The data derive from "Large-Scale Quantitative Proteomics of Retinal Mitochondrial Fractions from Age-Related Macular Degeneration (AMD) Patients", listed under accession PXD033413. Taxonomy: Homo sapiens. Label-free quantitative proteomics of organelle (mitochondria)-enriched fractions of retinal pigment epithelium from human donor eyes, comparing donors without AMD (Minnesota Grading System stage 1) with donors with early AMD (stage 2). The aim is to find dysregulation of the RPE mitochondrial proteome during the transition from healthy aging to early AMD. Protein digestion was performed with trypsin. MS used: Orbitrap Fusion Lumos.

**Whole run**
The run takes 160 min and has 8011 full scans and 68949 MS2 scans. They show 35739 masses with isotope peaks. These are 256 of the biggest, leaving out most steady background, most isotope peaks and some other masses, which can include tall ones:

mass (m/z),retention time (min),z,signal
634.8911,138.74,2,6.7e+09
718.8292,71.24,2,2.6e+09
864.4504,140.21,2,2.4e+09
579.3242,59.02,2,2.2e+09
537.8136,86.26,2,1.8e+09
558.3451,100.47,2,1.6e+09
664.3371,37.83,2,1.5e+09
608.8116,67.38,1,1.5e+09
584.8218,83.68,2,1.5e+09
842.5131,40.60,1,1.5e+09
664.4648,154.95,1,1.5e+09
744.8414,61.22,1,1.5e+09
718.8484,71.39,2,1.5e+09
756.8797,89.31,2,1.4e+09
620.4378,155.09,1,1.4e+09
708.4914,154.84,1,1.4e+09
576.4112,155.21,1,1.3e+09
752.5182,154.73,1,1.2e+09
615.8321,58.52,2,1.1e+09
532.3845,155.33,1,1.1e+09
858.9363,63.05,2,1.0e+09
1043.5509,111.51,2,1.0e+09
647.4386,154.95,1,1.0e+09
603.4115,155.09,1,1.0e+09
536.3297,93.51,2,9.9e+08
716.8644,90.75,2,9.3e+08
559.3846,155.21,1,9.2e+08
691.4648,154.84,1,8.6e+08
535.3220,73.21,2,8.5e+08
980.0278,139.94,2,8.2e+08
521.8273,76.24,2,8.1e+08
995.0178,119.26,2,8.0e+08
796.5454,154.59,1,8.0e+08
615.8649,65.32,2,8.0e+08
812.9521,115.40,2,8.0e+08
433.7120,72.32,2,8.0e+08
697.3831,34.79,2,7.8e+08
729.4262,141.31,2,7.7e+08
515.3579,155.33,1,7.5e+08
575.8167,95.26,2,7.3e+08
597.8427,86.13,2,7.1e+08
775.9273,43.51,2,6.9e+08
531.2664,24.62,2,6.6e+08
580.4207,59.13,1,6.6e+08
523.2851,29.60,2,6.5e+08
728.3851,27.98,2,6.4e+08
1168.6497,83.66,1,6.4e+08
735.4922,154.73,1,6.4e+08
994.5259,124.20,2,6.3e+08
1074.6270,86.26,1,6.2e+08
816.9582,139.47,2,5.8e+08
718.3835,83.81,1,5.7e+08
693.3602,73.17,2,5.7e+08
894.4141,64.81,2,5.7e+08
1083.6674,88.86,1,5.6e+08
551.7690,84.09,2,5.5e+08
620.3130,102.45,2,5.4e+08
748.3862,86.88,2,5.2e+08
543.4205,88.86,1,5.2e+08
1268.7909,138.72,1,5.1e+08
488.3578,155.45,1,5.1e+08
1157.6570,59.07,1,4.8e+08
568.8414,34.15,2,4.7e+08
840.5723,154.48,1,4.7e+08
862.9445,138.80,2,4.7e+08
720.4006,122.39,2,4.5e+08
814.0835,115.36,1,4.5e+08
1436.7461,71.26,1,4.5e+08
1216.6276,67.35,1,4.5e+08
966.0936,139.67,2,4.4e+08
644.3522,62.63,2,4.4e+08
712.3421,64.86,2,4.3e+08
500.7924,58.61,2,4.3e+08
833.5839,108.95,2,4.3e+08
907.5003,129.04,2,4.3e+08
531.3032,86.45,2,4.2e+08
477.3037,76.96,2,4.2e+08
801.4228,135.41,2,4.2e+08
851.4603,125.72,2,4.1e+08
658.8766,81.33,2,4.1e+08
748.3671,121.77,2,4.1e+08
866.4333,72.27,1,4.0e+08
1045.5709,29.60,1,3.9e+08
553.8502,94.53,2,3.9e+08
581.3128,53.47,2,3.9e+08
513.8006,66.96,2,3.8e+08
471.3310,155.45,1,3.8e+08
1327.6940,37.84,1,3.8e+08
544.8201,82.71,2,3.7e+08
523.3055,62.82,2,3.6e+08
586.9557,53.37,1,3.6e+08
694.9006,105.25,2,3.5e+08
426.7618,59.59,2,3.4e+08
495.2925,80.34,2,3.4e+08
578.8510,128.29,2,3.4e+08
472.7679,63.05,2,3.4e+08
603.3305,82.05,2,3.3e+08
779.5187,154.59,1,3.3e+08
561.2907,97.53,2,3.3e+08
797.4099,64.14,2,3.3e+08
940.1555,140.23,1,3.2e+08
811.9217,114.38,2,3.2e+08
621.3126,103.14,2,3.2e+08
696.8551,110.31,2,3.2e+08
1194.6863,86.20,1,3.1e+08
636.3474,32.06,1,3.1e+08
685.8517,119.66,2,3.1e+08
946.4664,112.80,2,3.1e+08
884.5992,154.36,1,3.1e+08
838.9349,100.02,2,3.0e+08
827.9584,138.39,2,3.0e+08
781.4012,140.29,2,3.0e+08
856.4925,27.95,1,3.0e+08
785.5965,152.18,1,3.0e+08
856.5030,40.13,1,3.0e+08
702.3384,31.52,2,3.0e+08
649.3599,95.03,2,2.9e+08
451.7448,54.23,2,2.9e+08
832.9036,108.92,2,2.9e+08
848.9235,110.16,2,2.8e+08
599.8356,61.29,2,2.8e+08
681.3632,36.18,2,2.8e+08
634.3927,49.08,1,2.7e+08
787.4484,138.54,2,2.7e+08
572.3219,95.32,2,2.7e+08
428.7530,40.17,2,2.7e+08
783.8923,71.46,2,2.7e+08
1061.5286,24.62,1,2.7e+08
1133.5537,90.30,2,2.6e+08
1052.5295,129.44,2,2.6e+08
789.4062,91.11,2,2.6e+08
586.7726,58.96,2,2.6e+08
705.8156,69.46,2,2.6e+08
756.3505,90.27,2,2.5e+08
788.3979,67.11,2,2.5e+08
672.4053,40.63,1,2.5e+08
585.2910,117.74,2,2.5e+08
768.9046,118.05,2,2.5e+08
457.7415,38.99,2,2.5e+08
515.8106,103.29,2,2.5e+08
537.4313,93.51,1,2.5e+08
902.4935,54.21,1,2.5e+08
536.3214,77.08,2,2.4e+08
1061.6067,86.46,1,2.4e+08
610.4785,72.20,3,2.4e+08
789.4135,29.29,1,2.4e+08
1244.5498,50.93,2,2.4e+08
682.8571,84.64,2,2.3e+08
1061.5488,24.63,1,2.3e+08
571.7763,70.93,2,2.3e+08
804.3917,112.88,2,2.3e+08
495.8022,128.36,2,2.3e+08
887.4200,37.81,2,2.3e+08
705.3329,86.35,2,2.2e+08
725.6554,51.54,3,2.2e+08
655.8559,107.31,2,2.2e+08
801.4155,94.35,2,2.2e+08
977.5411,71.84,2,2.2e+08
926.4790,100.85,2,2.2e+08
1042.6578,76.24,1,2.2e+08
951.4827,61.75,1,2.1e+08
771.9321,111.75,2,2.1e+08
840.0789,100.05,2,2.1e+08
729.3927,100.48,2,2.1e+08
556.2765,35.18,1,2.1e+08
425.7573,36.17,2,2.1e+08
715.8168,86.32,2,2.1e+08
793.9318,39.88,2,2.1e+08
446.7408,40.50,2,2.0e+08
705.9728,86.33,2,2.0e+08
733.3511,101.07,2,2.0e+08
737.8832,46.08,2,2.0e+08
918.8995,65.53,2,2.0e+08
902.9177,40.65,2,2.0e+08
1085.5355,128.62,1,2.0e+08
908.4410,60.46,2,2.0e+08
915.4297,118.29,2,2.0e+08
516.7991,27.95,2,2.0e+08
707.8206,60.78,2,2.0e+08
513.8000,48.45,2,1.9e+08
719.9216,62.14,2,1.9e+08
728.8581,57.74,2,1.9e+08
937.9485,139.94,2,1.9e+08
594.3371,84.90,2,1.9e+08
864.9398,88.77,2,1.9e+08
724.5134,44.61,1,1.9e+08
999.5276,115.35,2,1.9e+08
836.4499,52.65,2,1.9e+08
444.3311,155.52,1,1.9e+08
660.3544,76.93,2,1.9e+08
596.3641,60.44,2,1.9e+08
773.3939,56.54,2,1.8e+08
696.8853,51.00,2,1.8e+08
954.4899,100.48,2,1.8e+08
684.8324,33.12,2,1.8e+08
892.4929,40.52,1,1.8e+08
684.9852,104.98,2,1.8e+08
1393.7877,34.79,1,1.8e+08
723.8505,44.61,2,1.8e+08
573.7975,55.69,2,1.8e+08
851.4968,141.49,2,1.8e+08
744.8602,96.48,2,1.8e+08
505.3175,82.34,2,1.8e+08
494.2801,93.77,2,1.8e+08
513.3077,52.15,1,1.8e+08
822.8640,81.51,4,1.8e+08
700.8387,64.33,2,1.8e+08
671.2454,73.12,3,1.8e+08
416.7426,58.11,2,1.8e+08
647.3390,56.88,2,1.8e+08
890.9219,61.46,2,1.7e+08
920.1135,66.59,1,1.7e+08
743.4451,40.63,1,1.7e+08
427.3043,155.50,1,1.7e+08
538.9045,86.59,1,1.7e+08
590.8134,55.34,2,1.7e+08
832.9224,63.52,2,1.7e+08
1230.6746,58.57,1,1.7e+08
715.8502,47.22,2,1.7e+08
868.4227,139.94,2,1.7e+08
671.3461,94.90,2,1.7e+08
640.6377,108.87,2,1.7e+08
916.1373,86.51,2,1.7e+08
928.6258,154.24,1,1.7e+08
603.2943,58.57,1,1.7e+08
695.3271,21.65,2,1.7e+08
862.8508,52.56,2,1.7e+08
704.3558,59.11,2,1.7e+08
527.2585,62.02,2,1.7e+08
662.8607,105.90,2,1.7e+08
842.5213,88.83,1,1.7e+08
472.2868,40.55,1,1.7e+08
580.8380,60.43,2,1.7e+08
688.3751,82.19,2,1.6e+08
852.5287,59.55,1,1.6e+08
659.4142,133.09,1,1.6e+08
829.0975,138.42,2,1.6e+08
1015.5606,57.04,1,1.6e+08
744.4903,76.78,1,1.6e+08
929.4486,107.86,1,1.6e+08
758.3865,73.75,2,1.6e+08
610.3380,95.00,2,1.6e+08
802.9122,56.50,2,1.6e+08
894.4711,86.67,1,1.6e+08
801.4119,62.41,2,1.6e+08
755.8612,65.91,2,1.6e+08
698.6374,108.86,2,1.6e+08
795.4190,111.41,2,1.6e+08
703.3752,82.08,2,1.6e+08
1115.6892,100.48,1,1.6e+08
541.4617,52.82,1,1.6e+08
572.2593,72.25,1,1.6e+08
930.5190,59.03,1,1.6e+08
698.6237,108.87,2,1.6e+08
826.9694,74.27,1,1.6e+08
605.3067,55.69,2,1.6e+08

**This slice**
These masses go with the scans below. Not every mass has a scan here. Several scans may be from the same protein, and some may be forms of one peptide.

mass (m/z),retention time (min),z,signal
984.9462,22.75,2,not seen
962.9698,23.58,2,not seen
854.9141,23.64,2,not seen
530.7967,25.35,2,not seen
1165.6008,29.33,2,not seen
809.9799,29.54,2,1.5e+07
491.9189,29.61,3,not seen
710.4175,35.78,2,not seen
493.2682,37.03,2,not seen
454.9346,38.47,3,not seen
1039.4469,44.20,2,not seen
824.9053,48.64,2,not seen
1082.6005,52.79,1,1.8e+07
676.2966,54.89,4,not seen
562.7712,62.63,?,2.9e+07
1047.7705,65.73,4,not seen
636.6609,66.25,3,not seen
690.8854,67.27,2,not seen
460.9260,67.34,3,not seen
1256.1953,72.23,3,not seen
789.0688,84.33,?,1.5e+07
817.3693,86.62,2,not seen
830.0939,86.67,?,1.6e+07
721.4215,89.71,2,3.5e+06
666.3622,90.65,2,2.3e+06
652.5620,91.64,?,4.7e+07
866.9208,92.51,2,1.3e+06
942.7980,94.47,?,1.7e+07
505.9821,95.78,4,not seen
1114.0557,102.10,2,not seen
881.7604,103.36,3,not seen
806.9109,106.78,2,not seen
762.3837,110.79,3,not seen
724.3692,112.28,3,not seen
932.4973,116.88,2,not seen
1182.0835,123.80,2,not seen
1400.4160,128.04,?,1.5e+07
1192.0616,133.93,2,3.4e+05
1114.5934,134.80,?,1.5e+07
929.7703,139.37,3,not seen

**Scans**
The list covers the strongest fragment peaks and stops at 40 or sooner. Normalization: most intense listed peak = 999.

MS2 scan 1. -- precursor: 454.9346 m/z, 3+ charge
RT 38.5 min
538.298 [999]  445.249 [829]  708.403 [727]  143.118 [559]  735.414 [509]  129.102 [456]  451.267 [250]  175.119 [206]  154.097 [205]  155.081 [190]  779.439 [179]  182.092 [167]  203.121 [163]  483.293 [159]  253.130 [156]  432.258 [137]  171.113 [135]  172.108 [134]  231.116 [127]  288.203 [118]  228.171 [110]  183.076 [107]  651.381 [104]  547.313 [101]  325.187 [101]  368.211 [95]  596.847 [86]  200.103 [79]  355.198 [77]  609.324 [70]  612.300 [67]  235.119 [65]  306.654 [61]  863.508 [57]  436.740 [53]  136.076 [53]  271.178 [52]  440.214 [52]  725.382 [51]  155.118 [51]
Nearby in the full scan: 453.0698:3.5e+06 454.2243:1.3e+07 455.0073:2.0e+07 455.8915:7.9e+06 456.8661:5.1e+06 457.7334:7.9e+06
Suggested sequence: GLVMVKPGSIKPH
Estimated confidence: 85%
Runners-up: anything else, 15%
Protein: Elongation factor Tu, mitochondrial (TUFM, P49411)
Annotation:
mz,ion
143.118,a2
155.081,PG internal
171.113,b2
203.121,VM-CO internal
228.171,VK internal
231.116,VM internal
235.119,y2-H2O
253.130,y2
355.198,PGSI internal
368.211,y7^2
432.258,y8^2
483.293,PGSIK internal
547.313,y10^2
596.847,y11^2
735.414,y7
863.508,y8

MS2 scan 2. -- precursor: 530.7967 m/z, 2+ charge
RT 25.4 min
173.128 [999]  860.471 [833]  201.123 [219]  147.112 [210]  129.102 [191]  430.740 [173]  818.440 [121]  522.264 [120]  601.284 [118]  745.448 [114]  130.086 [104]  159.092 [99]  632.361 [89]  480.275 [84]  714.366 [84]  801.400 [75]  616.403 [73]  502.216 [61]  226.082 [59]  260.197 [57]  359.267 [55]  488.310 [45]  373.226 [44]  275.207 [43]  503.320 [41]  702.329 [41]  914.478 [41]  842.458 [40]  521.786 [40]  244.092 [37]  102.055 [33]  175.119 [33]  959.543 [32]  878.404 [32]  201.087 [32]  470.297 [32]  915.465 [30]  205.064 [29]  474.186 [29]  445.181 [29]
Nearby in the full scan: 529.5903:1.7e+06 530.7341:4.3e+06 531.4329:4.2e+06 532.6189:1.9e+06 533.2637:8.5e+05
Suggested sequence: TVDEKEVLK
Estimated confidence: 99%
Protein: Cyclic nucleotide-gated channel alpha-1 (CNGA1, P29973) (or a close relative)
Annotation:
mz,ion
102.055,immonium E
129.102,y1-H2O
130.086,y1-NH3
147.112,y1
173.128,a2
201.123,b2
260.197,y2
359.267,y3
373.226,y6^2
430.740,y7^2
470.297,y4-H2O
480.275,y8^2
488.310,y4
502.216,DEKE internal
521.786,precursor-H2O^2
616.403,y5
702.329,b6
745.448,y6
801.400,b7
842.458,y7-H2O
860.471,y7
914.478,b8
959.543,y8

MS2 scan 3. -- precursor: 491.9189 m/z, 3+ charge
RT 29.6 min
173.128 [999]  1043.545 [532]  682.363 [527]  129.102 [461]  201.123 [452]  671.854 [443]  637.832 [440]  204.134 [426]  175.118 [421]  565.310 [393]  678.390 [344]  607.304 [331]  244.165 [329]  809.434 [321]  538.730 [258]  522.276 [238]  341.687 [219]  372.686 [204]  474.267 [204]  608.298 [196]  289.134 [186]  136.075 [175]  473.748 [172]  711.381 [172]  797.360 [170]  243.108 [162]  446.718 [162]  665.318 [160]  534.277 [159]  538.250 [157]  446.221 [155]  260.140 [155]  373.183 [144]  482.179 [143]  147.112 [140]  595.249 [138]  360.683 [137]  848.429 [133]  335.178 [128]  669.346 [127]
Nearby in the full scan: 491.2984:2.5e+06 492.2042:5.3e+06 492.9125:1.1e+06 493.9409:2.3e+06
Suggested sequence: MGNKPHMIQVYR
Estimated confidence: 99%
Protein: Endoplasmic reticulum transmembrane helix translocase (ATP13A1, Q9HD20)
Annotation:
mz,ion
136.075,immonium Y
175.118,y1
446.221,b8-H2O^2
446.718,b8-H2O^2 13C
473.748,y7^2
522.276,y8^2
565.310,y4
607.304,PHMIQ internal
665.318,b6
671.854,y11^2
678.390,y5
809.434,y6
1043.545,y8

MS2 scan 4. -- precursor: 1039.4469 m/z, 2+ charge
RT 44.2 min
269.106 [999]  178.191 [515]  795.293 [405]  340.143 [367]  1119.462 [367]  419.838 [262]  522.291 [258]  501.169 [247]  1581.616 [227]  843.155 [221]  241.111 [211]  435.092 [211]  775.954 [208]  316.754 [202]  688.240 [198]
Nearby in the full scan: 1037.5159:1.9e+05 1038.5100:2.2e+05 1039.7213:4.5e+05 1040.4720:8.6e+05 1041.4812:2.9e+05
Suggested sequence: MHARDFTVSAMHGDMDQ[Deamidated]K
Estimated confidence: 25%
Runners-up: MHARDFTVSAMHGDMDQK selected as M+1, 25%; anything else, 50%
Protein: Eukaryotic initiation factor 4A-I (EIF4A1, P60842), if the peptide is right
Annotation (top candidate):
mz,ion
241.111,a2
269.106,b2
340.143,b3

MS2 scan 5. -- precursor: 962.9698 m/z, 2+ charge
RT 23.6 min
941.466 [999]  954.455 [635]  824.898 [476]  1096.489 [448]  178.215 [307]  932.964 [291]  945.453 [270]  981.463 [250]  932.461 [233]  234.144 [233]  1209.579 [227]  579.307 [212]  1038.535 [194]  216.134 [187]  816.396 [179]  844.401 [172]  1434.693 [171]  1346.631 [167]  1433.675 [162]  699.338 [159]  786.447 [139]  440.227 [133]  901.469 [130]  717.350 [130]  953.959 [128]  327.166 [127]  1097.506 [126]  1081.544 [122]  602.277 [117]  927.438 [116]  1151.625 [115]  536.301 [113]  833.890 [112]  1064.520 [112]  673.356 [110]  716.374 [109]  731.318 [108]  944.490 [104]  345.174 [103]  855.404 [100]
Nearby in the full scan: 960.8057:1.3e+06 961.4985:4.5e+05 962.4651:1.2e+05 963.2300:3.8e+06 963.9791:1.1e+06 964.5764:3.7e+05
Suggested sequence: SKEEQELHDIHSTR[Deamidated]SK
Estimated confidence: 90%
Protein: Neuronal membrane glycoprotein M6-a (GPM6A, P51674)
Annotation:
mz,ion
216.134,b2
234.144,y2
327.166,b3-H2O
345.174,b3
579.307,y5
602.277,b5
699.338,y6-NH3
716.374,y6
731.318,b6
844.401,b7
855.404,y14^2
927.438,y8-NH3
944.490,y8
953.959,precursor-H2O^2
954.455,precursor-NH3^2
981.463,b8
1064.520,y9-NH3
1081.544,y9
1096.489,b9
1209.579,b10
1346.631,b11
1433.675,b12
1434.693,y12-NH3

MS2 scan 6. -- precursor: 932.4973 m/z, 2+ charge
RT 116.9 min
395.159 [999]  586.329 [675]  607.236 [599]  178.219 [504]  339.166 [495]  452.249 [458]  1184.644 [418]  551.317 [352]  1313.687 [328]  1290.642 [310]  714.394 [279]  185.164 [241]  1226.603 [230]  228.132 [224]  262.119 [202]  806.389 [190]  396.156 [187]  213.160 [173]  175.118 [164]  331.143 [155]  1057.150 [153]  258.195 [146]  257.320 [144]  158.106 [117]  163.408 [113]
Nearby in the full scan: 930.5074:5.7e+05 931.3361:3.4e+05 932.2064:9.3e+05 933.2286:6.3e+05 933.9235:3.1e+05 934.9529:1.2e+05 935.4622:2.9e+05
Suggested sequence: no peptide assigned

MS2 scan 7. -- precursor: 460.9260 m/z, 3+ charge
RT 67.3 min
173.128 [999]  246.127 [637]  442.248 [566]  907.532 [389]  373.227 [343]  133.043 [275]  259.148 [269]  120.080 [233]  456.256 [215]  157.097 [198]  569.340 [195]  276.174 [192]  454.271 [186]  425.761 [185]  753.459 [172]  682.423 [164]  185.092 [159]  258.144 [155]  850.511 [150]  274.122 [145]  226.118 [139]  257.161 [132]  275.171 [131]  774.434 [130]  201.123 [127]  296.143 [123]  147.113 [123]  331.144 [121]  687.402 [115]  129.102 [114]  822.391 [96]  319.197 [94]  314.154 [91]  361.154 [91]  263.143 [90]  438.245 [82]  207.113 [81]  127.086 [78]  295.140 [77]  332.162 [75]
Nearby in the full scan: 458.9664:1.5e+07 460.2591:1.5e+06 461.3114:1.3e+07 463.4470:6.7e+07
Suggested sequence: SLC[Carbamidomethyl]LGPALIHTAK
Estimated confidence: 99%
Protein: Succinate dehydrogenase cytochrome b560 subunit, mitochondrial (SDHC, Q99643)
Annotation:
mz,ion
129.102,y1-H2O
133.043,immonium C(cam)
147.113,y1
173.128,a2
201.123,b2
226.118,GPA internal
246.127,LC[Carbamidomethyl]-CO internal
274.122,LC[Carbamidomethyl] internal
319.197,y3
331.144,C[Carbamidomethyl]LG internal
361.154,b3
425.761,y8^2
438.245,y4-H2O
454.271,y9^2
456.256,y4
569.340,y5
682.423,y6
753.459,y7
850.511,y8
907.532,y9

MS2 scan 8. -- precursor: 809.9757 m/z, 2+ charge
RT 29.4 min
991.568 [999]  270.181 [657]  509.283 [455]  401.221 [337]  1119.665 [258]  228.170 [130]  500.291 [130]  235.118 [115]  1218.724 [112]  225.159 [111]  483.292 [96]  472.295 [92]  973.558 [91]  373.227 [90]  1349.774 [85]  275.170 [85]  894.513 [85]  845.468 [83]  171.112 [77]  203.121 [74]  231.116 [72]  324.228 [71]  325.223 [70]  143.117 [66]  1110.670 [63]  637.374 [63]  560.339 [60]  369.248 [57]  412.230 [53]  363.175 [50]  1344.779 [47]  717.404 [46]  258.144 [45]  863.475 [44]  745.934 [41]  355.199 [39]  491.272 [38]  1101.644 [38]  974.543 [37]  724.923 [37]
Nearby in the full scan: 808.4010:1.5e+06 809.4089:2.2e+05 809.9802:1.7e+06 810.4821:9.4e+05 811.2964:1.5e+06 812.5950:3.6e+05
Against scan 1, the neutral mass is about 256.15 Da heavier. Recurring here: that scan's b2. Shifted by that mass, divided by the ion's charge: scan 1's y2 to 509.283 (y4 here), y7 to 991.568 (y9 here), y8 to 1119.665 (y10 here), y8^2 to 560.339 (y10^2 here), y11^2 to 724.923 (y13^2 here).
Suggested sequence: GLVMVKPGSIKPHQK
Estimated confidence: 99%
Protein: Elongation factor Tu, mitochondrial (TUFM, P49411)
Annotation:
mz,ion
143.117,a2
171.112,b2
203.121,VM-CO internal
228.170,VK internal
231.116,VM internal
235.118,PH internal
258.144,y2-NH3
270.181,b3
275.170,y2
325.223,VKP internal
355.199,PGSI internal
363.175,PHQ internal
373.227,a4
401.221,b4
412.230,y3
472.295,a5
483.292,PGSIK internal
491.272,y4-H2O
500.291,b5
509.283,y4
560.339,y10^2
637.374,y5
724.923,y13^2
894.513,y8
973.558,y9-H2O
974.543,y9-NH3
991.568,y9
1101.644,y10-H2O
1110.670,b11
1119.665,y10
1218.724,y11
1344.779,b13
1349.774,y12

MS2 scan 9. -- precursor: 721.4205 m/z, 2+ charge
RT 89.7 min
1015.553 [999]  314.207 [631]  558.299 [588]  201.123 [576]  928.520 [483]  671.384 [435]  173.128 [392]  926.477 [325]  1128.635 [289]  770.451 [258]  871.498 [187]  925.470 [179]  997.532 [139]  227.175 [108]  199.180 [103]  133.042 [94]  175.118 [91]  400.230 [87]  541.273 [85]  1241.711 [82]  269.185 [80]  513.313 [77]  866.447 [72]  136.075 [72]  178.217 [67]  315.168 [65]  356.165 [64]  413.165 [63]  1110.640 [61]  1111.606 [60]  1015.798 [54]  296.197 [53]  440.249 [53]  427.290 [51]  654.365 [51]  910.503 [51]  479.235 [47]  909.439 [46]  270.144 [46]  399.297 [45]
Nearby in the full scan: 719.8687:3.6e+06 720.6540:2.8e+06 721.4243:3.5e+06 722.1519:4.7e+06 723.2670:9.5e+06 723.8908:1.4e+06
Suggested sequence: SIILSGTVLPSAQR
Estimated confidence: 50%
Runners-up: SILLSGTVLPSAQR, 50%
Protein: Galectin-9B (LGALS9B, Q3B8N2) (or a close relative)
Annotation (top candidate):
mz,ion
173.128,a2
175.118,y1
199.180,II-CO internal
201.123,b2
227.175,II internal
296.197,b3-H2O
314.207,b3
399.297,a4
427.290,b4
541.273,y5-NH3
558.299,y5
671.384,y6
770.451,y7
871.498,y8
910.503,y9-H2O
928.520,y9
997.532,y10-H2O
1015.553,y10
1111.606,y11-NH3
1128.635,y11
1241.711,y12

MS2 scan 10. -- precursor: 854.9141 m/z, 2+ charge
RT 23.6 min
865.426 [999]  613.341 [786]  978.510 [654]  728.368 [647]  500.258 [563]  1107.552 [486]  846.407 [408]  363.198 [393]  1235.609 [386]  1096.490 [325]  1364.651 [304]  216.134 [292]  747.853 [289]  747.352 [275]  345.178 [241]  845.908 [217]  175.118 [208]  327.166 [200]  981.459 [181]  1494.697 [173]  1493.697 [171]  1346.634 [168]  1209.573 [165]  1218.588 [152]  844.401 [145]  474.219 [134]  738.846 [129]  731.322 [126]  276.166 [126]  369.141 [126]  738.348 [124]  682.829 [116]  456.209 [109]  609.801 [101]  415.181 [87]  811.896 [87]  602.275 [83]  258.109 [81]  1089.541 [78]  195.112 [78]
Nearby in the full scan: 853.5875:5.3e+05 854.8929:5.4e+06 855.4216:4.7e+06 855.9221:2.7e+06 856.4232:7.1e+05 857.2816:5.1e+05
Against scan 5, the neutral mass is about 216.11 Da lighter. Shared peaks include scan 5's b3, b5, b6, b7, b8, b9, b10 and b11. Shifted by that mass, divided by the ion's charge: scan 5's y5 to 363.198 (y3 here), y6 to 500.258 (y4 here), y8 to 728.368 (y6 here), y9 to 865.426 (y7 here), y14^2 to 747.352 (y12^2 here).
Suggested sequence: SKEEQELHDIHSTR
Estimated confidence: 99%
Protein: Neuronal membrane glycoprotein M6-a (GPM6A, P51674)
Annotation:
mz,ion
175.118,y1
216.134,b2
258.109,EQ internal
276.166,y2
327.166,b3-H2O
345.178,b3
363.198,y3
456.209,b4-H2O
474.219,b4
500.258,y4
602.275,b5
609.801,y10-NH3^2
613.341,y5
682.829,y11^2
728.368,y6
731.322,b6
738.348,y12-H2O^2
738.846,y12-H2O^2 13C
747.352,y12^2
747.853,y12^2 13C
844.401,b7
845.908,precursor-H2O^2
846.407,precursor-NH3^2
865.426,y7
978.510,y8
981.459,b8
1089.541,y9-H2O
1096.490,b9
1107.552,y9
1209.573,b10
1218.588,y10-NH3
1235.609,y10
1346.634,b11
1364.651,y11
1493.697,y12
1494.697,y12 13C

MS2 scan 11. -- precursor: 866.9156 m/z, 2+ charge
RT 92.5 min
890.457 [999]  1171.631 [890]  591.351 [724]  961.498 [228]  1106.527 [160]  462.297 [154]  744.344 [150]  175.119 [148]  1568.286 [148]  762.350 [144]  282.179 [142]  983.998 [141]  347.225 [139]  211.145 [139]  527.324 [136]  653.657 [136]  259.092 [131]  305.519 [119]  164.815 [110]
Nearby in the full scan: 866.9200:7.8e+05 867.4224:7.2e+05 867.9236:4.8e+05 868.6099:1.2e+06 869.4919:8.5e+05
Suggested sequence: ESSEEPLAPSDPFSLK
Estimated confidence: 90%
Protein: Ankyrin repeat domain-containing protein 27 (ANKRD27, Q96NW4)
Annotation:
mz,ion
211.145,PL internal
259.092,EE internal
282.179,PLA internal
347.225,y3
591.351,y5
890.457,y8
961.498,y9
1171.631,y11

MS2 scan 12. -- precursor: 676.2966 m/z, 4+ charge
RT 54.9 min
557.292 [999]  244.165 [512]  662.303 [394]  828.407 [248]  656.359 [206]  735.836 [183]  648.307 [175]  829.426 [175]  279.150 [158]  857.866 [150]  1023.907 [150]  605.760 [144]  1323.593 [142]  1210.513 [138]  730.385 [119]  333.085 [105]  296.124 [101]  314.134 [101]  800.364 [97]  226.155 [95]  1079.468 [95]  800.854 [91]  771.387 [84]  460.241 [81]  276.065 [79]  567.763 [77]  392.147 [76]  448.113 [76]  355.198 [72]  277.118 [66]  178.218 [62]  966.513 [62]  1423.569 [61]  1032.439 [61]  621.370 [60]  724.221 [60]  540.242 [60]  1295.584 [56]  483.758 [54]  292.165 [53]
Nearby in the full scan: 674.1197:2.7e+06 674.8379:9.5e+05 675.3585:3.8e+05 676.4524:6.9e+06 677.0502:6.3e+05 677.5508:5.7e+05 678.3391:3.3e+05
Suggested sequence: YKDSAQRDDMIFEDC[Carbamidomethyl]GDVPSEPK
Estimated confidence: 99%
Protein: Sodium/potassium-transporting ATPase subunit beta-1 (ATP1B1, P05026)
Annotation:
mz,ion
226.155,y2-H2O
244.165,y2
276.065,DC[Carbamidomethyl] internal
277.118,FE internal
279.150,y5^2
292.165,b2
296.124,PSE-H2O internal
314.134,PSE internal
333.085,DC[Carbamidomethyl]G internal
355.198,y3-H2O
392.147,FED internal
448.113,DC[Carbamidomethyl]GD internal
460.241,y4
540.242,b9^2
557.292,y5
605.760,b10^2
656.359,y6
662.303,b11^2
735.836,b12^2
771.387,y7
800.364,b13^2
828.407,y8
857.866,b14^2
1023.907,b17^2
1079.468,b9
1210.513,b10
1323.593,b11

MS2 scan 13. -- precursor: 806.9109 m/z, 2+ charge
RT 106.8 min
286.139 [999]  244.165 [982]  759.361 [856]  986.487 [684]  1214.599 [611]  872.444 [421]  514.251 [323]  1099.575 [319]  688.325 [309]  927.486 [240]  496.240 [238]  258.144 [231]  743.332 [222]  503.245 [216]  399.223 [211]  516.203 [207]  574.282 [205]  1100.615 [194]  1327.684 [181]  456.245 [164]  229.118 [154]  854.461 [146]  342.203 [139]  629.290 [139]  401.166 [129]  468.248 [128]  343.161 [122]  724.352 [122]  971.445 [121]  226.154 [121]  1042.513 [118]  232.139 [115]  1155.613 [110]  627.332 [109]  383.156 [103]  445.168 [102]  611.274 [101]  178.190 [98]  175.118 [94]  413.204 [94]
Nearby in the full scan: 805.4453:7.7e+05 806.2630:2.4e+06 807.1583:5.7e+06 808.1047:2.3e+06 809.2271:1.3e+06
Suggested sequence: DGLLDLNIANAGSDPK
Estimated confidence: 99%
Protein: Cyclic nucleotide-gated channel alpha-1 (CNGA1, P29973)
Annotation:
mz,ion
226.154,y2-H2O
229.118,LD internal
244.165,y2
258.144,a3
286.139,b3
342.203,LLD internal
343.161,DLN internal
399.223,b4
456.245,LDLN internal
496.240,b5-H2O
503.245,y5
514.251,b5
574.282,y6
627.332,b6
688.325,y7
724.352,b7-NH3
759.361,y8
854.461,b8
872.444,y9
986.487,y10
1099.575,y11
1214.599,y12
1327.684,y13

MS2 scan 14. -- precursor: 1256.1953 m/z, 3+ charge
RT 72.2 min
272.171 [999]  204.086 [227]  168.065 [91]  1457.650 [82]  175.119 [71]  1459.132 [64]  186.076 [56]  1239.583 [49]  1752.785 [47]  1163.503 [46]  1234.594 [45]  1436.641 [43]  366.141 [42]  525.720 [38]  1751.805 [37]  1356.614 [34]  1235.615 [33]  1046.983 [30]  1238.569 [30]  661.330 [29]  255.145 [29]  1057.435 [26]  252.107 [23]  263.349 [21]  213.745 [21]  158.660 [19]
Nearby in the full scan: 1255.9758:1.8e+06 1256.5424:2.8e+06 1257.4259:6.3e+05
Suggested sequence: not identified

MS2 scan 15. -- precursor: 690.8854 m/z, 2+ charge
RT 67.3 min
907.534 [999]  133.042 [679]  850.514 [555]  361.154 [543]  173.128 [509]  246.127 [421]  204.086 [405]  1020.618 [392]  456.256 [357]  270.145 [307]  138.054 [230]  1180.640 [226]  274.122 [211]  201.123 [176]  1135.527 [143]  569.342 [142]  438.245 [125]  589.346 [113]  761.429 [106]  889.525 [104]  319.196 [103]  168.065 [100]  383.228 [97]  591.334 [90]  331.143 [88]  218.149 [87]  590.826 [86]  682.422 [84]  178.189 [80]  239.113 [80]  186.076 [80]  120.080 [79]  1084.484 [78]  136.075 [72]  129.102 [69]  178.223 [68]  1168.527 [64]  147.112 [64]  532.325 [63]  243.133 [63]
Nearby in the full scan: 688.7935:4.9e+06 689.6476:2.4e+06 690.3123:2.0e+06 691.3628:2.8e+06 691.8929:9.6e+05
The same neutral mass as scan 7, at another charge and at about the same time. Recurring here: scan 7's b3, y1, y3, y4, y5, y6, y8 and y9.
Suggested sequence: SLC[Carbamidomethyl]LGPALIHTAK
Estimated confidence: 99%
Protein: Succinate dehydrogenase cytochrome b560 subunit, mitochondrial (SDHC, Q99643)
Annotation:
mz,ion
129.102,y1-H2O
133.042,immonium C(cam)
147.112,y1
173.128,a2
201.123,b2
218.149,y2
239.113,HT internal
246.127,LC[Carbamidomethyl]-CO internal
274.122,LC[Carbamidomethyl] internal
319.196,y3
331.143,C[Carbamidomethyl]LG internal
361.154,b3
438.245,y4-H2O
456.256,y4
532.325,PALIH internal
569.342,y5
590.826,y11^2
682.422,y6
850.514,y8
889.525,y9-H2O
907.534,y9
1020.618,y10
1180.640,y11

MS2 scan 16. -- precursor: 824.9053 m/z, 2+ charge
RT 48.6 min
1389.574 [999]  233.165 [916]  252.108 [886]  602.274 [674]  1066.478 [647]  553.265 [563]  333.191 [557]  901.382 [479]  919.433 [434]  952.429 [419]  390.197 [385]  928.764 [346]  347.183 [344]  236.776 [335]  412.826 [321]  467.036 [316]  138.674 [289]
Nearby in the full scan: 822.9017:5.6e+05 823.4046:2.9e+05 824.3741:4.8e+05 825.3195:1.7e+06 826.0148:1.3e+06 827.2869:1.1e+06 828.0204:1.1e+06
Suggested sequence: HNIQDEDTIHIWK
Estimated confidence: 90%
Protein: Plexin-B2 (PLXNB2, O15031)
Annotation:
mz,ion
252.108,b2
333.191,y2
347.183,b3-H2O
602.274,b10^2
1066.478,b9

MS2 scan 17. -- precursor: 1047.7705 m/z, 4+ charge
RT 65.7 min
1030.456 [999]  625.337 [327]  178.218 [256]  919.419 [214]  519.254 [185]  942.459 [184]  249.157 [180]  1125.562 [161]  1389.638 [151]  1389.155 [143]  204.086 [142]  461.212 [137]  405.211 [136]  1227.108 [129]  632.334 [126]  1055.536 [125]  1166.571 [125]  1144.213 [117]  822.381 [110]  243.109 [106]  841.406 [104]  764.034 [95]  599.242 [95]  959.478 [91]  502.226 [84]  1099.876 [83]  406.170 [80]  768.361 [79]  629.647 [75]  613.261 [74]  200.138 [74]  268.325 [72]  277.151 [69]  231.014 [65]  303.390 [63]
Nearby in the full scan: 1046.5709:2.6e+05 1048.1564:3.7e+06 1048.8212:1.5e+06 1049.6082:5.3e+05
Suggested sequence: IYQNIQDGSLDLN[Deamidated]AAESGVQHKPSAPQGGRLTSEPQPQR
Estimated confidence: 35%
Runners-up: IYQNIQDGSLDLNAAESGVQ[Deamidated]HKPSAPQGGRLTSEPQPQR, 10%; IYQNIQDGSLDLNAAESGVQHKPSAPQ[Deamidated]GGRLTSEPQPQR, 10%; IYQNIQ[Deamidated]DGSLDLNAAESGVQHKPSAPQGGRLTSEPQPQR, 5%; anything else, 40%
Protein: Ras-related protein Rab-14 (RAB14, P61106), if the peptide is right
Annotation (top candidate):
mz,ion
243.109,QGG internal
249.157,a2
277.151,b2
405.211,b3
406.170,YQN internal
502.226,b4-NH3
519.254,b4
625.337,y5
632.334,b5
841.406,y7
942.459,y8
1055.536,y9

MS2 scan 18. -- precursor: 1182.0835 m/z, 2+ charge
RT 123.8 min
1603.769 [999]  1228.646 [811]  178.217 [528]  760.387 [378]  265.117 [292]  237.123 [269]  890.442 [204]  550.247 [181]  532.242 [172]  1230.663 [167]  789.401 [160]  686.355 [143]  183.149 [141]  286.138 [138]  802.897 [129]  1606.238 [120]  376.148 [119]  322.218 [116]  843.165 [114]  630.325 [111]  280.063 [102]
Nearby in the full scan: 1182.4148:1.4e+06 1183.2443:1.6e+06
Suggested sequence: TYLGDPIPYDPQITAEELAEK
Estimated confidence: 90%
Protein: DGAT1/2-independent enzyme synthesizing storage lipids (TMEM68, Q96MH6)
Annotation:
mz,ion
237.123,a2
265.117,b2
286.138,LGD internal
376.148,PYD internal
532.242,b5-H2O
550.247,b5
760.387,b7
789.401,y7
890.442,y8
1228.646,y11
1603.769,y14

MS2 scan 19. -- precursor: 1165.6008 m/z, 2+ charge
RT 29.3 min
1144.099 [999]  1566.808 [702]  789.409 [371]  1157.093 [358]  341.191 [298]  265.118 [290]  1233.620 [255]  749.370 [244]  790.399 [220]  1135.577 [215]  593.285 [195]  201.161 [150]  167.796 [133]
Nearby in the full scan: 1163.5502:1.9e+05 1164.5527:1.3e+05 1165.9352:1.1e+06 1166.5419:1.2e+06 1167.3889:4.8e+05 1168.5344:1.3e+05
Suggested sequence: TYVRDKPHVN[Deamidated]VGTIGHVDHGK
Estimated confidence: 30%
Runners-up: TYVRDKPHVNVGTIGHVDHGK selected as M+1, 30%; anything else, 40%
Protein: Elongation factor Tu, mitochondrial (TUFM, P49411), if the peptide is right
Annotation (top candidate):
mz,ion
265.118,b2
341.191,y3
749.370,y7
1157.093,precursor-NH3^2

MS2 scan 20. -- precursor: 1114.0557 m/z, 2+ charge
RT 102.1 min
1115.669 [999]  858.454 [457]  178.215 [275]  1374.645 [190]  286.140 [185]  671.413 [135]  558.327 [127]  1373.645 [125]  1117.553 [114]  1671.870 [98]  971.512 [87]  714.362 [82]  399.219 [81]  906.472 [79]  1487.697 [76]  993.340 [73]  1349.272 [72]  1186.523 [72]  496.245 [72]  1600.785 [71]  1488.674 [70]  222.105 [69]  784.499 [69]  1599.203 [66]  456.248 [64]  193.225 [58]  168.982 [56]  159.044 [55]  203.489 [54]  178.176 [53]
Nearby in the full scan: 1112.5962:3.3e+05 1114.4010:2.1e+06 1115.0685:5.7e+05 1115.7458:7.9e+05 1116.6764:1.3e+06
Relative to scan 13, this peptide measures about 614.29 Da heavier. The peaks in common include that scan's b3 and b4. Shifted by that mass: that scan's y2 to 858.454 (y7 here), y5 to 1117.553 (y10 here), y8 to 1373.645 (y13 here), y10 to 1600.785 (y15 here).
Suggested sequence: DGLLDLNIANAGSDPKDLEEK
Estimated confidence: 90%
Protein: Cyclic nucleotide-gated channel alpha-1 (CNGA1, P29973)
Annotation:
mz,ion
286.140,b3
399.219,b4
456.248,LDLN internal
496.245,b5-H2O
858.454,y7
1117.553,y10
1373.645,y13
1374.645,y13 13C
1600.785,y15

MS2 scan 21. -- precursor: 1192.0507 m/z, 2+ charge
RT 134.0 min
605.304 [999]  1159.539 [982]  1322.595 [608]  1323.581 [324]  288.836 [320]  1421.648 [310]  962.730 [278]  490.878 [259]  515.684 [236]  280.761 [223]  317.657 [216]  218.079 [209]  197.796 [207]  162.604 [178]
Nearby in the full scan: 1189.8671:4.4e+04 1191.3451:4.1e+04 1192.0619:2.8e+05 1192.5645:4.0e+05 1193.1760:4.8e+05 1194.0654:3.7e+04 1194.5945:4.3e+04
Suggested sequence: AIGFGNDTWVYPDINDPEFGR
Estimated confidence: 60%
Runners-up: anything else, 40%
Protein: Cyclic nucleotide-gated channel alpha-1 (CNGA1, P29973), if the peptide is right
Annotation:
mz,ion
605.304,y5
1159.539,y10
1322.595,y11
1421.648,y12

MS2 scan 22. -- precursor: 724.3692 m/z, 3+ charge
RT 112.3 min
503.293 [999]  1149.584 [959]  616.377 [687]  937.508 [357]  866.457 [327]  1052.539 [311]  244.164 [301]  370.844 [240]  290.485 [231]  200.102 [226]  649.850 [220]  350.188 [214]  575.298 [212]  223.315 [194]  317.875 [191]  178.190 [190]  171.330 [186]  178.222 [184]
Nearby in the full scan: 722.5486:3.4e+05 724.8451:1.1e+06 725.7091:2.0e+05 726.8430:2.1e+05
Suggested sequence: AQSLSYALTSPDASYLGSIAR
Estimated confidence: 90%
Protein: Choline/ethanolamine transporter FLVCR2 (FLVCR2, Q9UPI3)
Annotation:
mz,ion
200.102,b2
503.293,y5
575.298,y11^2
616.377,y6
937.508,y9
1052.539,y10
1149.584,y11

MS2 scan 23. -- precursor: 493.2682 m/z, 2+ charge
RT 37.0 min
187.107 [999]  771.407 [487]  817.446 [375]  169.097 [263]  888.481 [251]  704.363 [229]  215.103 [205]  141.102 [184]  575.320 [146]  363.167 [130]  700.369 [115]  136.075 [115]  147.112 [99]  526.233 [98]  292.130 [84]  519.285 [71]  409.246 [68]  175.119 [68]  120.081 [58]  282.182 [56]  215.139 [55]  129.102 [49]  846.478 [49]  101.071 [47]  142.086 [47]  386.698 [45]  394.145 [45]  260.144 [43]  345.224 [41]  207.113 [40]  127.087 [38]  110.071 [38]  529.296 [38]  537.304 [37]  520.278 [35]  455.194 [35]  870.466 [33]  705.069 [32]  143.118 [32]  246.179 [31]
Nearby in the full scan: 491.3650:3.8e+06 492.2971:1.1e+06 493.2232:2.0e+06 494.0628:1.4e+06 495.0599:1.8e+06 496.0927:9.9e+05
Suggested sequence: PALETEGLR
Estimated confidence: 99%
Protein: Selenoprotein S (SELENOS, Q9BQE4)
Annotation:
mz,ion
141.102,a2
169.097,b2
175.119,y1
282.182,b3
345.224,y3
575.320,y5
704.363,y6
817.446,y7
870.466,y8-H2O
888.481,y8

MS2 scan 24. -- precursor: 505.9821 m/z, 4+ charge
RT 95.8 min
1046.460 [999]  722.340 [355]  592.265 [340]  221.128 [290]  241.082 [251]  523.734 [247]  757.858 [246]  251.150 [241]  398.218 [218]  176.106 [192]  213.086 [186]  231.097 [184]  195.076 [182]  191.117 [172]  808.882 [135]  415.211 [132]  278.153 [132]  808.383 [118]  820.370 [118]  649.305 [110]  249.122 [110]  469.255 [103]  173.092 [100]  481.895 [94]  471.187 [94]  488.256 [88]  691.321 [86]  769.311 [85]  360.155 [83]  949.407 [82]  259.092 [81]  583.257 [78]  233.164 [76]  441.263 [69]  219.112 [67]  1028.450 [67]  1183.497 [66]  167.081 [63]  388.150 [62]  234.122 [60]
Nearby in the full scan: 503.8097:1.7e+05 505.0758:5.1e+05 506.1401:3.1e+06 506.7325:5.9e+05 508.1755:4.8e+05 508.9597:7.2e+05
Suggested sequence: EEFTAFLHPEEFEHMK
Estimated confidence: 99%
Protein: Reticulocalbin-1 (RCN1, Q15293)
Annotation:
mz,ion
173.092,TA internal
191.117,AF-CO internal
219.112,AF internal
221.128,FT-CO internal
231.097,a2
241.082,b2-H2O
249.122,FT internal
251.150,LH internal
259.092,b2
278.153,y2
388.150,b3-H2O
398.218,FLH internal
415.211,y3
469.255,AFLH internal
481.895,y11^3
523.734,y8^2
583.257,y9-H2O^2
592.265,y9^2
691.321,y5
722.340,y11^2
757.858,y12^2
769.311,PEEFEH internal
808.383,y13^2
808.882,y13^2 13C
820.370,y6
949.407,y7
1028.450,y8-H2O
1046.460,y8

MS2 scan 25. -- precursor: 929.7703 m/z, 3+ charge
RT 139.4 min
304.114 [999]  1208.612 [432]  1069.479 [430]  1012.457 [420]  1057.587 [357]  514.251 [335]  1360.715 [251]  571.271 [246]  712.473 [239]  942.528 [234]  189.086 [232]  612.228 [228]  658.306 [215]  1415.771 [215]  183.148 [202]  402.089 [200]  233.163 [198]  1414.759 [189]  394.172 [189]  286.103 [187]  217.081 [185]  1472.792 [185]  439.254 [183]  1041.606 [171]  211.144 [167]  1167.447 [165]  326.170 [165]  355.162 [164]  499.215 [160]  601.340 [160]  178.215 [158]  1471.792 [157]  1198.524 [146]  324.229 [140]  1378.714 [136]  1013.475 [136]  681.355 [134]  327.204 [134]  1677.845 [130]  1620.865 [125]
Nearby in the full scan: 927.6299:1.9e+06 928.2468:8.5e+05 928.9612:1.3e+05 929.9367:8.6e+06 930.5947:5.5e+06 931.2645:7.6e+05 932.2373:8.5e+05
Suggested sequence: FLKPLIDTEFSSIEGPGAESGPIDS[Phospho]T
Estimated confidence: 70%
Runners-up: FLKPLIDTEFSSIEGPGAESGPIDST[Phospho], 15%
Protein: Cyclic nucleotide-gated channel alpha-1 (CNGA1, P29973)
Annotation (top candidate):
mz,ion
183.148,PL-CO internal
189.086,y2-H3PO4
211.144,PL internal
217.081,DT internal
233.163,a2
304.114,y3-H3PO4
324.229,PLI internal
326.170,PID internal
355.162,PGAE internal
402.089,y3
439.254,PLID internal
499.215,PGAESG internal
514.251,y5-H3PO4
571.271,y6-H3PO4
612.228,y5
658.306,y7-H3PO4
681.355,b12-NH3^2
712.473,b6
1012.457,y11-H3PO4
1057.587,b9
1069.479,y12-H3PO4
1167.447,y12
1198.524,y13-H3PO4
1360.715,b12-H2O
1378.714,b12
1620.865,b14
1677.845,b15

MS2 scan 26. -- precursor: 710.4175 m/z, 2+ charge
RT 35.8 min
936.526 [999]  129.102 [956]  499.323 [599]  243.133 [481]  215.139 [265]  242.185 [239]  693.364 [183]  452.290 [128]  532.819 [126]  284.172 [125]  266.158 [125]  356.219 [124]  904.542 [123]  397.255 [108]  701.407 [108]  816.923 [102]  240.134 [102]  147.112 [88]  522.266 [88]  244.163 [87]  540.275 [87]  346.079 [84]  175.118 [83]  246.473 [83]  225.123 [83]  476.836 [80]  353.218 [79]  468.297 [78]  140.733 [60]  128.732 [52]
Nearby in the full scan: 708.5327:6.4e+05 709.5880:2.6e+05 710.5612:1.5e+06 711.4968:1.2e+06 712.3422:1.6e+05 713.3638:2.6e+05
Suggested sequence: ELLKPNASVALHK
Estimated confidence: 99%
Protein: 26S proteasome regulatory subunit 6B (PSMC4, P43686)
Annotation:
mz,ion
129.102,y1-H2O
147.112,y1
215.139,a2
225.123,b2-H2O
242.185,LK internal
243.133,b2
284.172,y2
356.219,b3
397.255,y3
468.297,y4
532.819,y10^2
540.275,PNASVA internal
701.407,precursor-H2O^2
936.526,y9

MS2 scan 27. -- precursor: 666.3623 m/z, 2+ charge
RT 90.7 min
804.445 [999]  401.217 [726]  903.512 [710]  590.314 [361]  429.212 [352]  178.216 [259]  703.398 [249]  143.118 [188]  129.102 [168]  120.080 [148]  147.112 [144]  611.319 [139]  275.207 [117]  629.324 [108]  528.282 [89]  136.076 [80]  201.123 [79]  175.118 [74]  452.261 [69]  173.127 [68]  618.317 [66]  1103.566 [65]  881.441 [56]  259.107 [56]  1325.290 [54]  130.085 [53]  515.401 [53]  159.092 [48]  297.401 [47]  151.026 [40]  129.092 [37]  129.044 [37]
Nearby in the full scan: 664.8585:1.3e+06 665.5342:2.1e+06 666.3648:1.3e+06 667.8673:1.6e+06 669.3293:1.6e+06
Suggested sequence: [Gln->pyro-Glu]-QFGIVTIGEEKK
Estimated confidence: 99%
Protein: Neuronal membrane glycoprotein M6-a (GPM6A, P51674)
Annotation:
mz,ion
120.080,immonium F
129.102,y1-H2O
130.085,y1-NH3
147.112,y1
173.127,VT-CO internal
201.123,VT internal
259.107,b2
275.207,y2
401.217,a4
429.212,b4
452.261,y8^2
528.282,b5
590.314,y5
611.319,b6-H2O
629.324,b6
703.398,y6
804.445,y7
903.512,y8

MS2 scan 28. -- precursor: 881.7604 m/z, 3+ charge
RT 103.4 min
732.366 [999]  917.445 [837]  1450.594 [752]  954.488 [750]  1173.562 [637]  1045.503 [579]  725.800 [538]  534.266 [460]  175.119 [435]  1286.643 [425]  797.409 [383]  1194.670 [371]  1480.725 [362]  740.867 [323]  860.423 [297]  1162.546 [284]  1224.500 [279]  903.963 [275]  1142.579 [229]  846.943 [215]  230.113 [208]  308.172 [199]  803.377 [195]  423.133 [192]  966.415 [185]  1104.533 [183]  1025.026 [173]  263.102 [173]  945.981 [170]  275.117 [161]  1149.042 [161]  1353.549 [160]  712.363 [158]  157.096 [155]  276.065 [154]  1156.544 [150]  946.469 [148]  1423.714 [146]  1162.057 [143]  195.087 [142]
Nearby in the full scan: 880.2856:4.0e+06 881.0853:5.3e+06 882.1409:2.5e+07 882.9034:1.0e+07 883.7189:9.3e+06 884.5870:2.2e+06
Suggested sequence: GVFDC[Carbamidomethyl]RTN[Deamidated]VLGHLQQGGAPTPFDR
Estimated confidence: 65%
Runners-up: GVFDC[Carbamidomethyl]RTNVLGHLQQGGAPTPFDR selected as M+1, 20%
Protein: ATP-dependent 6-phosphofructokinase, liver type (PFKL, P17858)
Annotation (top candidate):
mz,ion
157.096,b2
175.119,y1
195.087,GH internal
263.102,FD internal
276.065,DC[Carbamidomethyl] internal
308.172,LGH internal
423.133,FDC[Carbamidomethyl] internal
534.266,y4
712.363,y13^2
732.366,y6
740.867,y14^2
797.409,y15^2
846.943,y16^2
860.423,y8
917.445,y9
945.981,y18-H2O^2
946.469,y18-NH3^2
1045.503,y10
1104.533,y20-NH3^2
1156.544,y11-NH3
1173.562,y11
1286.643,y12
1423.714,y13
1480.725,y14

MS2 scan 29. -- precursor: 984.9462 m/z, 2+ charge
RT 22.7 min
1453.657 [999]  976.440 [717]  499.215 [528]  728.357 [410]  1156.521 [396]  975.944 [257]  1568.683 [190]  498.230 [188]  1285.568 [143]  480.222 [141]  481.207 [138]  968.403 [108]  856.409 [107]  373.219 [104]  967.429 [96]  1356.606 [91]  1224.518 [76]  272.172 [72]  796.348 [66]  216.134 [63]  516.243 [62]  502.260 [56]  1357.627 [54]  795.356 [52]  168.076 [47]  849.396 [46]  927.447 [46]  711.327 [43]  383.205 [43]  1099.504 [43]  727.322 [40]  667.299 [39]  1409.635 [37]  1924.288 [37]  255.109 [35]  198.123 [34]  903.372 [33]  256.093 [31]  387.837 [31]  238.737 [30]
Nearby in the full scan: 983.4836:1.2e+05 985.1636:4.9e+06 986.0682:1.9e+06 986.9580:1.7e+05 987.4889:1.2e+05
Suggested sequence: QGSKDPAEGDGAQPEETPR
Estimated confidence: 99%
Protein: Neutral alpha-glucosidase AB (GANAB, Q14697)
Annotation:
mz,ion
168.076,b2-H2O
198.123,SK-H2O internal
216.134,SK internal
255.109,b3-H2O
256.093,b3-NH3
272.172,y2
373.219,y3
383.205,b4-H2O
498.230,b5-H2O
499.215,b5-NH3
502.260,y4
516.243,b5
667.299,b7-NH3
711.327,y6-NH3
727.322,y14^2
728.357,y6
795.356,b8-H2O
796.348,b8-NH3
856.409,y7
927.447,y8
968.403,b10-NH3
975.944,precursor-H2O^2
976.440,precursor-NH3^2
1099.504,y10
1156.521,y11
1224.518,b13-NH3
1285.568,y12
1356.606,y13
1453.657,y14
1568.683,y15

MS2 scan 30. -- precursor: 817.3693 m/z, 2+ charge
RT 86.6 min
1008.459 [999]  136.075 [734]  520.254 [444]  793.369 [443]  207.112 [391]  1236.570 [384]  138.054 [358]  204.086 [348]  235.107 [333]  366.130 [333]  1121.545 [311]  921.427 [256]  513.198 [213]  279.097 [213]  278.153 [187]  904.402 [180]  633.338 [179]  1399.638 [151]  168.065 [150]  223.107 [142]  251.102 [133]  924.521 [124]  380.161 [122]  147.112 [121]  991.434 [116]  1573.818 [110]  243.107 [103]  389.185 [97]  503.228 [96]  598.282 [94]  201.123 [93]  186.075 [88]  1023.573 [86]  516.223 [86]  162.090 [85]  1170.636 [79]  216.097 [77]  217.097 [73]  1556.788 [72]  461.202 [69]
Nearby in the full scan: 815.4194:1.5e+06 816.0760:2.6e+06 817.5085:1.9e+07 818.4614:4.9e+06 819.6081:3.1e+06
Suggested sequence: FSYDLSQC[Carbamidomethyl]INQMK
Estimated confidence: 99%
Protein: Golgi membrane protein 1 (GOLM1, Q8NBJ4)
Annotation:
mz,ion
136.075,immonium Y
147.112,y1
201.123,LS internal
207.112,a2
216.097,SQ internal
217.097,b2-H2O
223.107,SY-CO internal
235.107,b2
243.107,NQ internal
251.102,SY internal
278.153,y2
279.097,YD internal
366.130,SYD internal
380.161,b3-H2O
389.185,y3-NH3
503.228,y4-NH3
513.198,b4
516.223,QC[Carbamidomethyl]IN internal
520.254,y4
633.338,y5
793.369,y6
904.402,y7-NH3
921.427,y7
991.434,y8-NH3
1008.459,y8
1121.545,y9
1236.570,y10
1399.638,y11

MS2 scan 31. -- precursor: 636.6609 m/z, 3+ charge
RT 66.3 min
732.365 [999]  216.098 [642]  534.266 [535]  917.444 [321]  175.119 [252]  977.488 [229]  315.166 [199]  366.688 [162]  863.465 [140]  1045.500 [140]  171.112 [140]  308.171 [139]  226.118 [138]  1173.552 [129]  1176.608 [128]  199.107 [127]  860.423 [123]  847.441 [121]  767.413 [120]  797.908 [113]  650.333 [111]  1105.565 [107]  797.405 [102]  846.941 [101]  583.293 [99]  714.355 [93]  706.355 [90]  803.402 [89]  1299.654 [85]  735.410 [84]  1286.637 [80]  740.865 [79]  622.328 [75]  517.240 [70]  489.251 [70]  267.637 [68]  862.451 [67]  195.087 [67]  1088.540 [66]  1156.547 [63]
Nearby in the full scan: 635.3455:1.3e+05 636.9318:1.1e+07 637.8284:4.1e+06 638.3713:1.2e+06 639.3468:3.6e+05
Suggested sequence: TNVLGHLQQGGAPTPFDR
Estimated confidence: 99%
Protein: ATP-dependent 6-phosphofructokinase, liver type (PFKL, P17858)
Annotation:
mz,ion
171.112,LG internal
175.119,y1
195.087,GH internal
199.107,PT internal
216.098,b2
226.118,GAP internal
267.637,y4^2
308.171,LGH internal
315.166,b3
366.688,y6^2
517.240,y4-NH3
534.266,y4
622.328,b6
714.355,y6-H2O
732.365,y6
735.410,b7
740.865,y14^2
797.405,y15^2
797.908,y15^2 13C
803.402,y7
846.941,y16^2
847.441,y16^2 13C
860.423,y8
863.465,b8
917.444,y9
1045.500,y10
1088.540,b11-NH3
1105.565,b11
1156.547,y11-NH3
1173.552,y11
1176.608,b12
1286.637,y12

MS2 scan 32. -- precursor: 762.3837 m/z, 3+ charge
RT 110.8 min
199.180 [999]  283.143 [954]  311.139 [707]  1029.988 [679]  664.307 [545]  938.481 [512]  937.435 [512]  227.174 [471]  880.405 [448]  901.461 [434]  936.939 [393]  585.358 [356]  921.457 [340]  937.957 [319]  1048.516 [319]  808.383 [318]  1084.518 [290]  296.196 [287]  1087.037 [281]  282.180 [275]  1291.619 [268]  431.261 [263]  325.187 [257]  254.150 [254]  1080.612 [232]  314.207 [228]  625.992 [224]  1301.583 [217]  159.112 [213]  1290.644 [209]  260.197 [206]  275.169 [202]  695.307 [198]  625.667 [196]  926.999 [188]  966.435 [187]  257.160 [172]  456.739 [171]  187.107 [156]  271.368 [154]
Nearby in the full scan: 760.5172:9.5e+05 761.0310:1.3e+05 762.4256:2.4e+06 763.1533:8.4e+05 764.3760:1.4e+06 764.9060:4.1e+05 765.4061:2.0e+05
Suggested sequence: ILSVLGEC[Carbamidomethyl]LDHFGPGC[Carbamidomethyl]VGVQK
Estimated confidence: 90%
Protein: Poly(A) RNA polymerase, mitochondrial (MTPAP, Q9NVV4)
Annotation:
mz,ion
199.180,a2
227.174,b2
257.160,y5-NH3^2
275.169,y2
296.196,b3-H2O
314.207,b3
431.261,y4
880.405,y16^2
901.461,y9
936.939,y17^2
937.435,y17^2 13C
1029.988,y19^2
1048.516,y10

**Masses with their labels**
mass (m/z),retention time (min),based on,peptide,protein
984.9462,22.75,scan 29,QGSKDPAEGDGAQPEETPR,GANAB
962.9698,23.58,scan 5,SKEEQELHDIHSTR[Deamidated]SK,GPM6A
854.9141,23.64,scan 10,SKEEQELHDIHSTR,GPM6A
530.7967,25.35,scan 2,TVDEKEVLK,CNGA1 (or a close relative)
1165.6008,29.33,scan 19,TYVRDKPHVN[Deamidated]VGTIGHVDHGK (only a guess),"TUFM, if the peptide is right"
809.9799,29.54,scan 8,GLVMVKPGSIKPHQK,TUFM
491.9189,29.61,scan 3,MGNKPHMIQVYR,ATP13A1
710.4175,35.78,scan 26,ELLKPNASVALHK,PSMC4
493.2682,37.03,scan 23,PALETEGLR,SELENOS
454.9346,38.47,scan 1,GLVMVKPGSIKPH,TUFM
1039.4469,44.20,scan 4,MHARDFTVSAMHGDMDQ[Deamidated]K (only a guess),"EIF4A1, if the peptide is right"
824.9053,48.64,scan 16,HNIQDEDTIHIWK,PLXNB2
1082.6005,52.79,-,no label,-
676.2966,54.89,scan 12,YKDSAQRDDMIFEDC[Carbamidomethyl]GDVPSEPK,ATP1B1
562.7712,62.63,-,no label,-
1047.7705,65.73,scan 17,IYQNIQDGSLDLN[Deamidated]AAESGVQHKPSAPQGGRLTSEPQPQR (only a guess),"RAB14, if the peptide is right"
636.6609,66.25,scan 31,TNVLGHLQQGGAPTPFDR,PFKL
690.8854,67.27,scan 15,SLC[Carbamidomethyl]LGPALIHTAK,SDHC
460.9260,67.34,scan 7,SLC[Carbamidomethyl]LGPALIHTAK,SDHC
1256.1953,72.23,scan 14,no label,-
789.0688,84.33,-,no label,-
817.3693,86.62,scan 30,FSYDLSQC[Carbamidomethyl]INQMK,GOLM1
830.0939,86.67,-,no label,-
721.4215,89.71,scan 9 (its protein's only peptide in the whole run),SIILSGTVLPSAQR (I or L uncertain),LGALS9B (or a close relative) (rests on one peptide)
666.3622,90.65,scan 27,[Gln->pyro-Glu]-QFGIVTIGEEKK,GPM6A
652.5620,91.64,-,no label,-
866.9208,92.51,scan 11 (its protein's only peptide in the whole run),ESSEEPLAPSDPFSLK,ANKRD27 (rests on one peptide)
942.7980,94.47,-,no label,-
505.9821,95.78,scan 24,EEFTAFLHPEEFEHMK,RCN1
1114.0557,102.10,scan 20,DGLLDLNIANAGSDPKDLEEK,CNGA1
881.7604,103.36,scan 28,GVFDC[Carbamidomethyl]RTN[Deamidated]VLGHLQQGGAPTPFDR (uncertain),PFKL
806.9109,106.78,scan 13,DGLLDLNIANAGSDPK,CNGA1
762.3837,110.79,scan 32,ILSVLGEC[Carbamidomethyl]LDHFGPGC[Carbamidomethyl]VGVQK,MTPAP
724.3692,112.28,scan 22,AQSLSYALTSPDASYLGSIAR,FLVCR2
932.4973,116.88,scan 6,no label,-
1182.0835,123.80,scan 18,TYLGDPIPYDPQITAEELAEK,TMEM68
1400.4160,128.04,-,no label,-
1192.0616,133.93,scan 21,AIGFGNDTWVYPDINDPEFGR (uncertain),"CNGA1, if the peptide is right"
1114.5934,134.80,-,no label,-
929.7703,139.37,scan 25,FLKPLIDTEFSSIEGPGAESGPIDS[Phospho]T (site uncertain),CNGA1

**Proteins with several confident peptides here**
- Scans 1 and 8: 2 peptides of Elongation factor Tu, mitochondrial (TUFM, P49411). These scans cover residues 340-354 of its 455 residues. Scan 19 may belong here too.
- Scans 2, 13, 20 and 25: 4 peptides of Cyclic nucleotide-gated channel alpha-1 (CNGA1, P29973). These scans cover residues 443-451, 602-622 and 661-686 of its 686 residues. 1 of the peptides could also come from a close relative. Scan 21 may belong here too.
- Scans 5, 10 and 27: 3 peptides of Neuronal membrane glycoprotein M6-a (GPM6A, P51674). These scans cover residues 179-190 and 256-271 of its 278 residues.
- Scans 28 and 31: 2 peptides of ATP-dependent 6-phosphofructokinase, liver type (PFKL, P17858). These scans cover residues 649-672 of its 780 residues.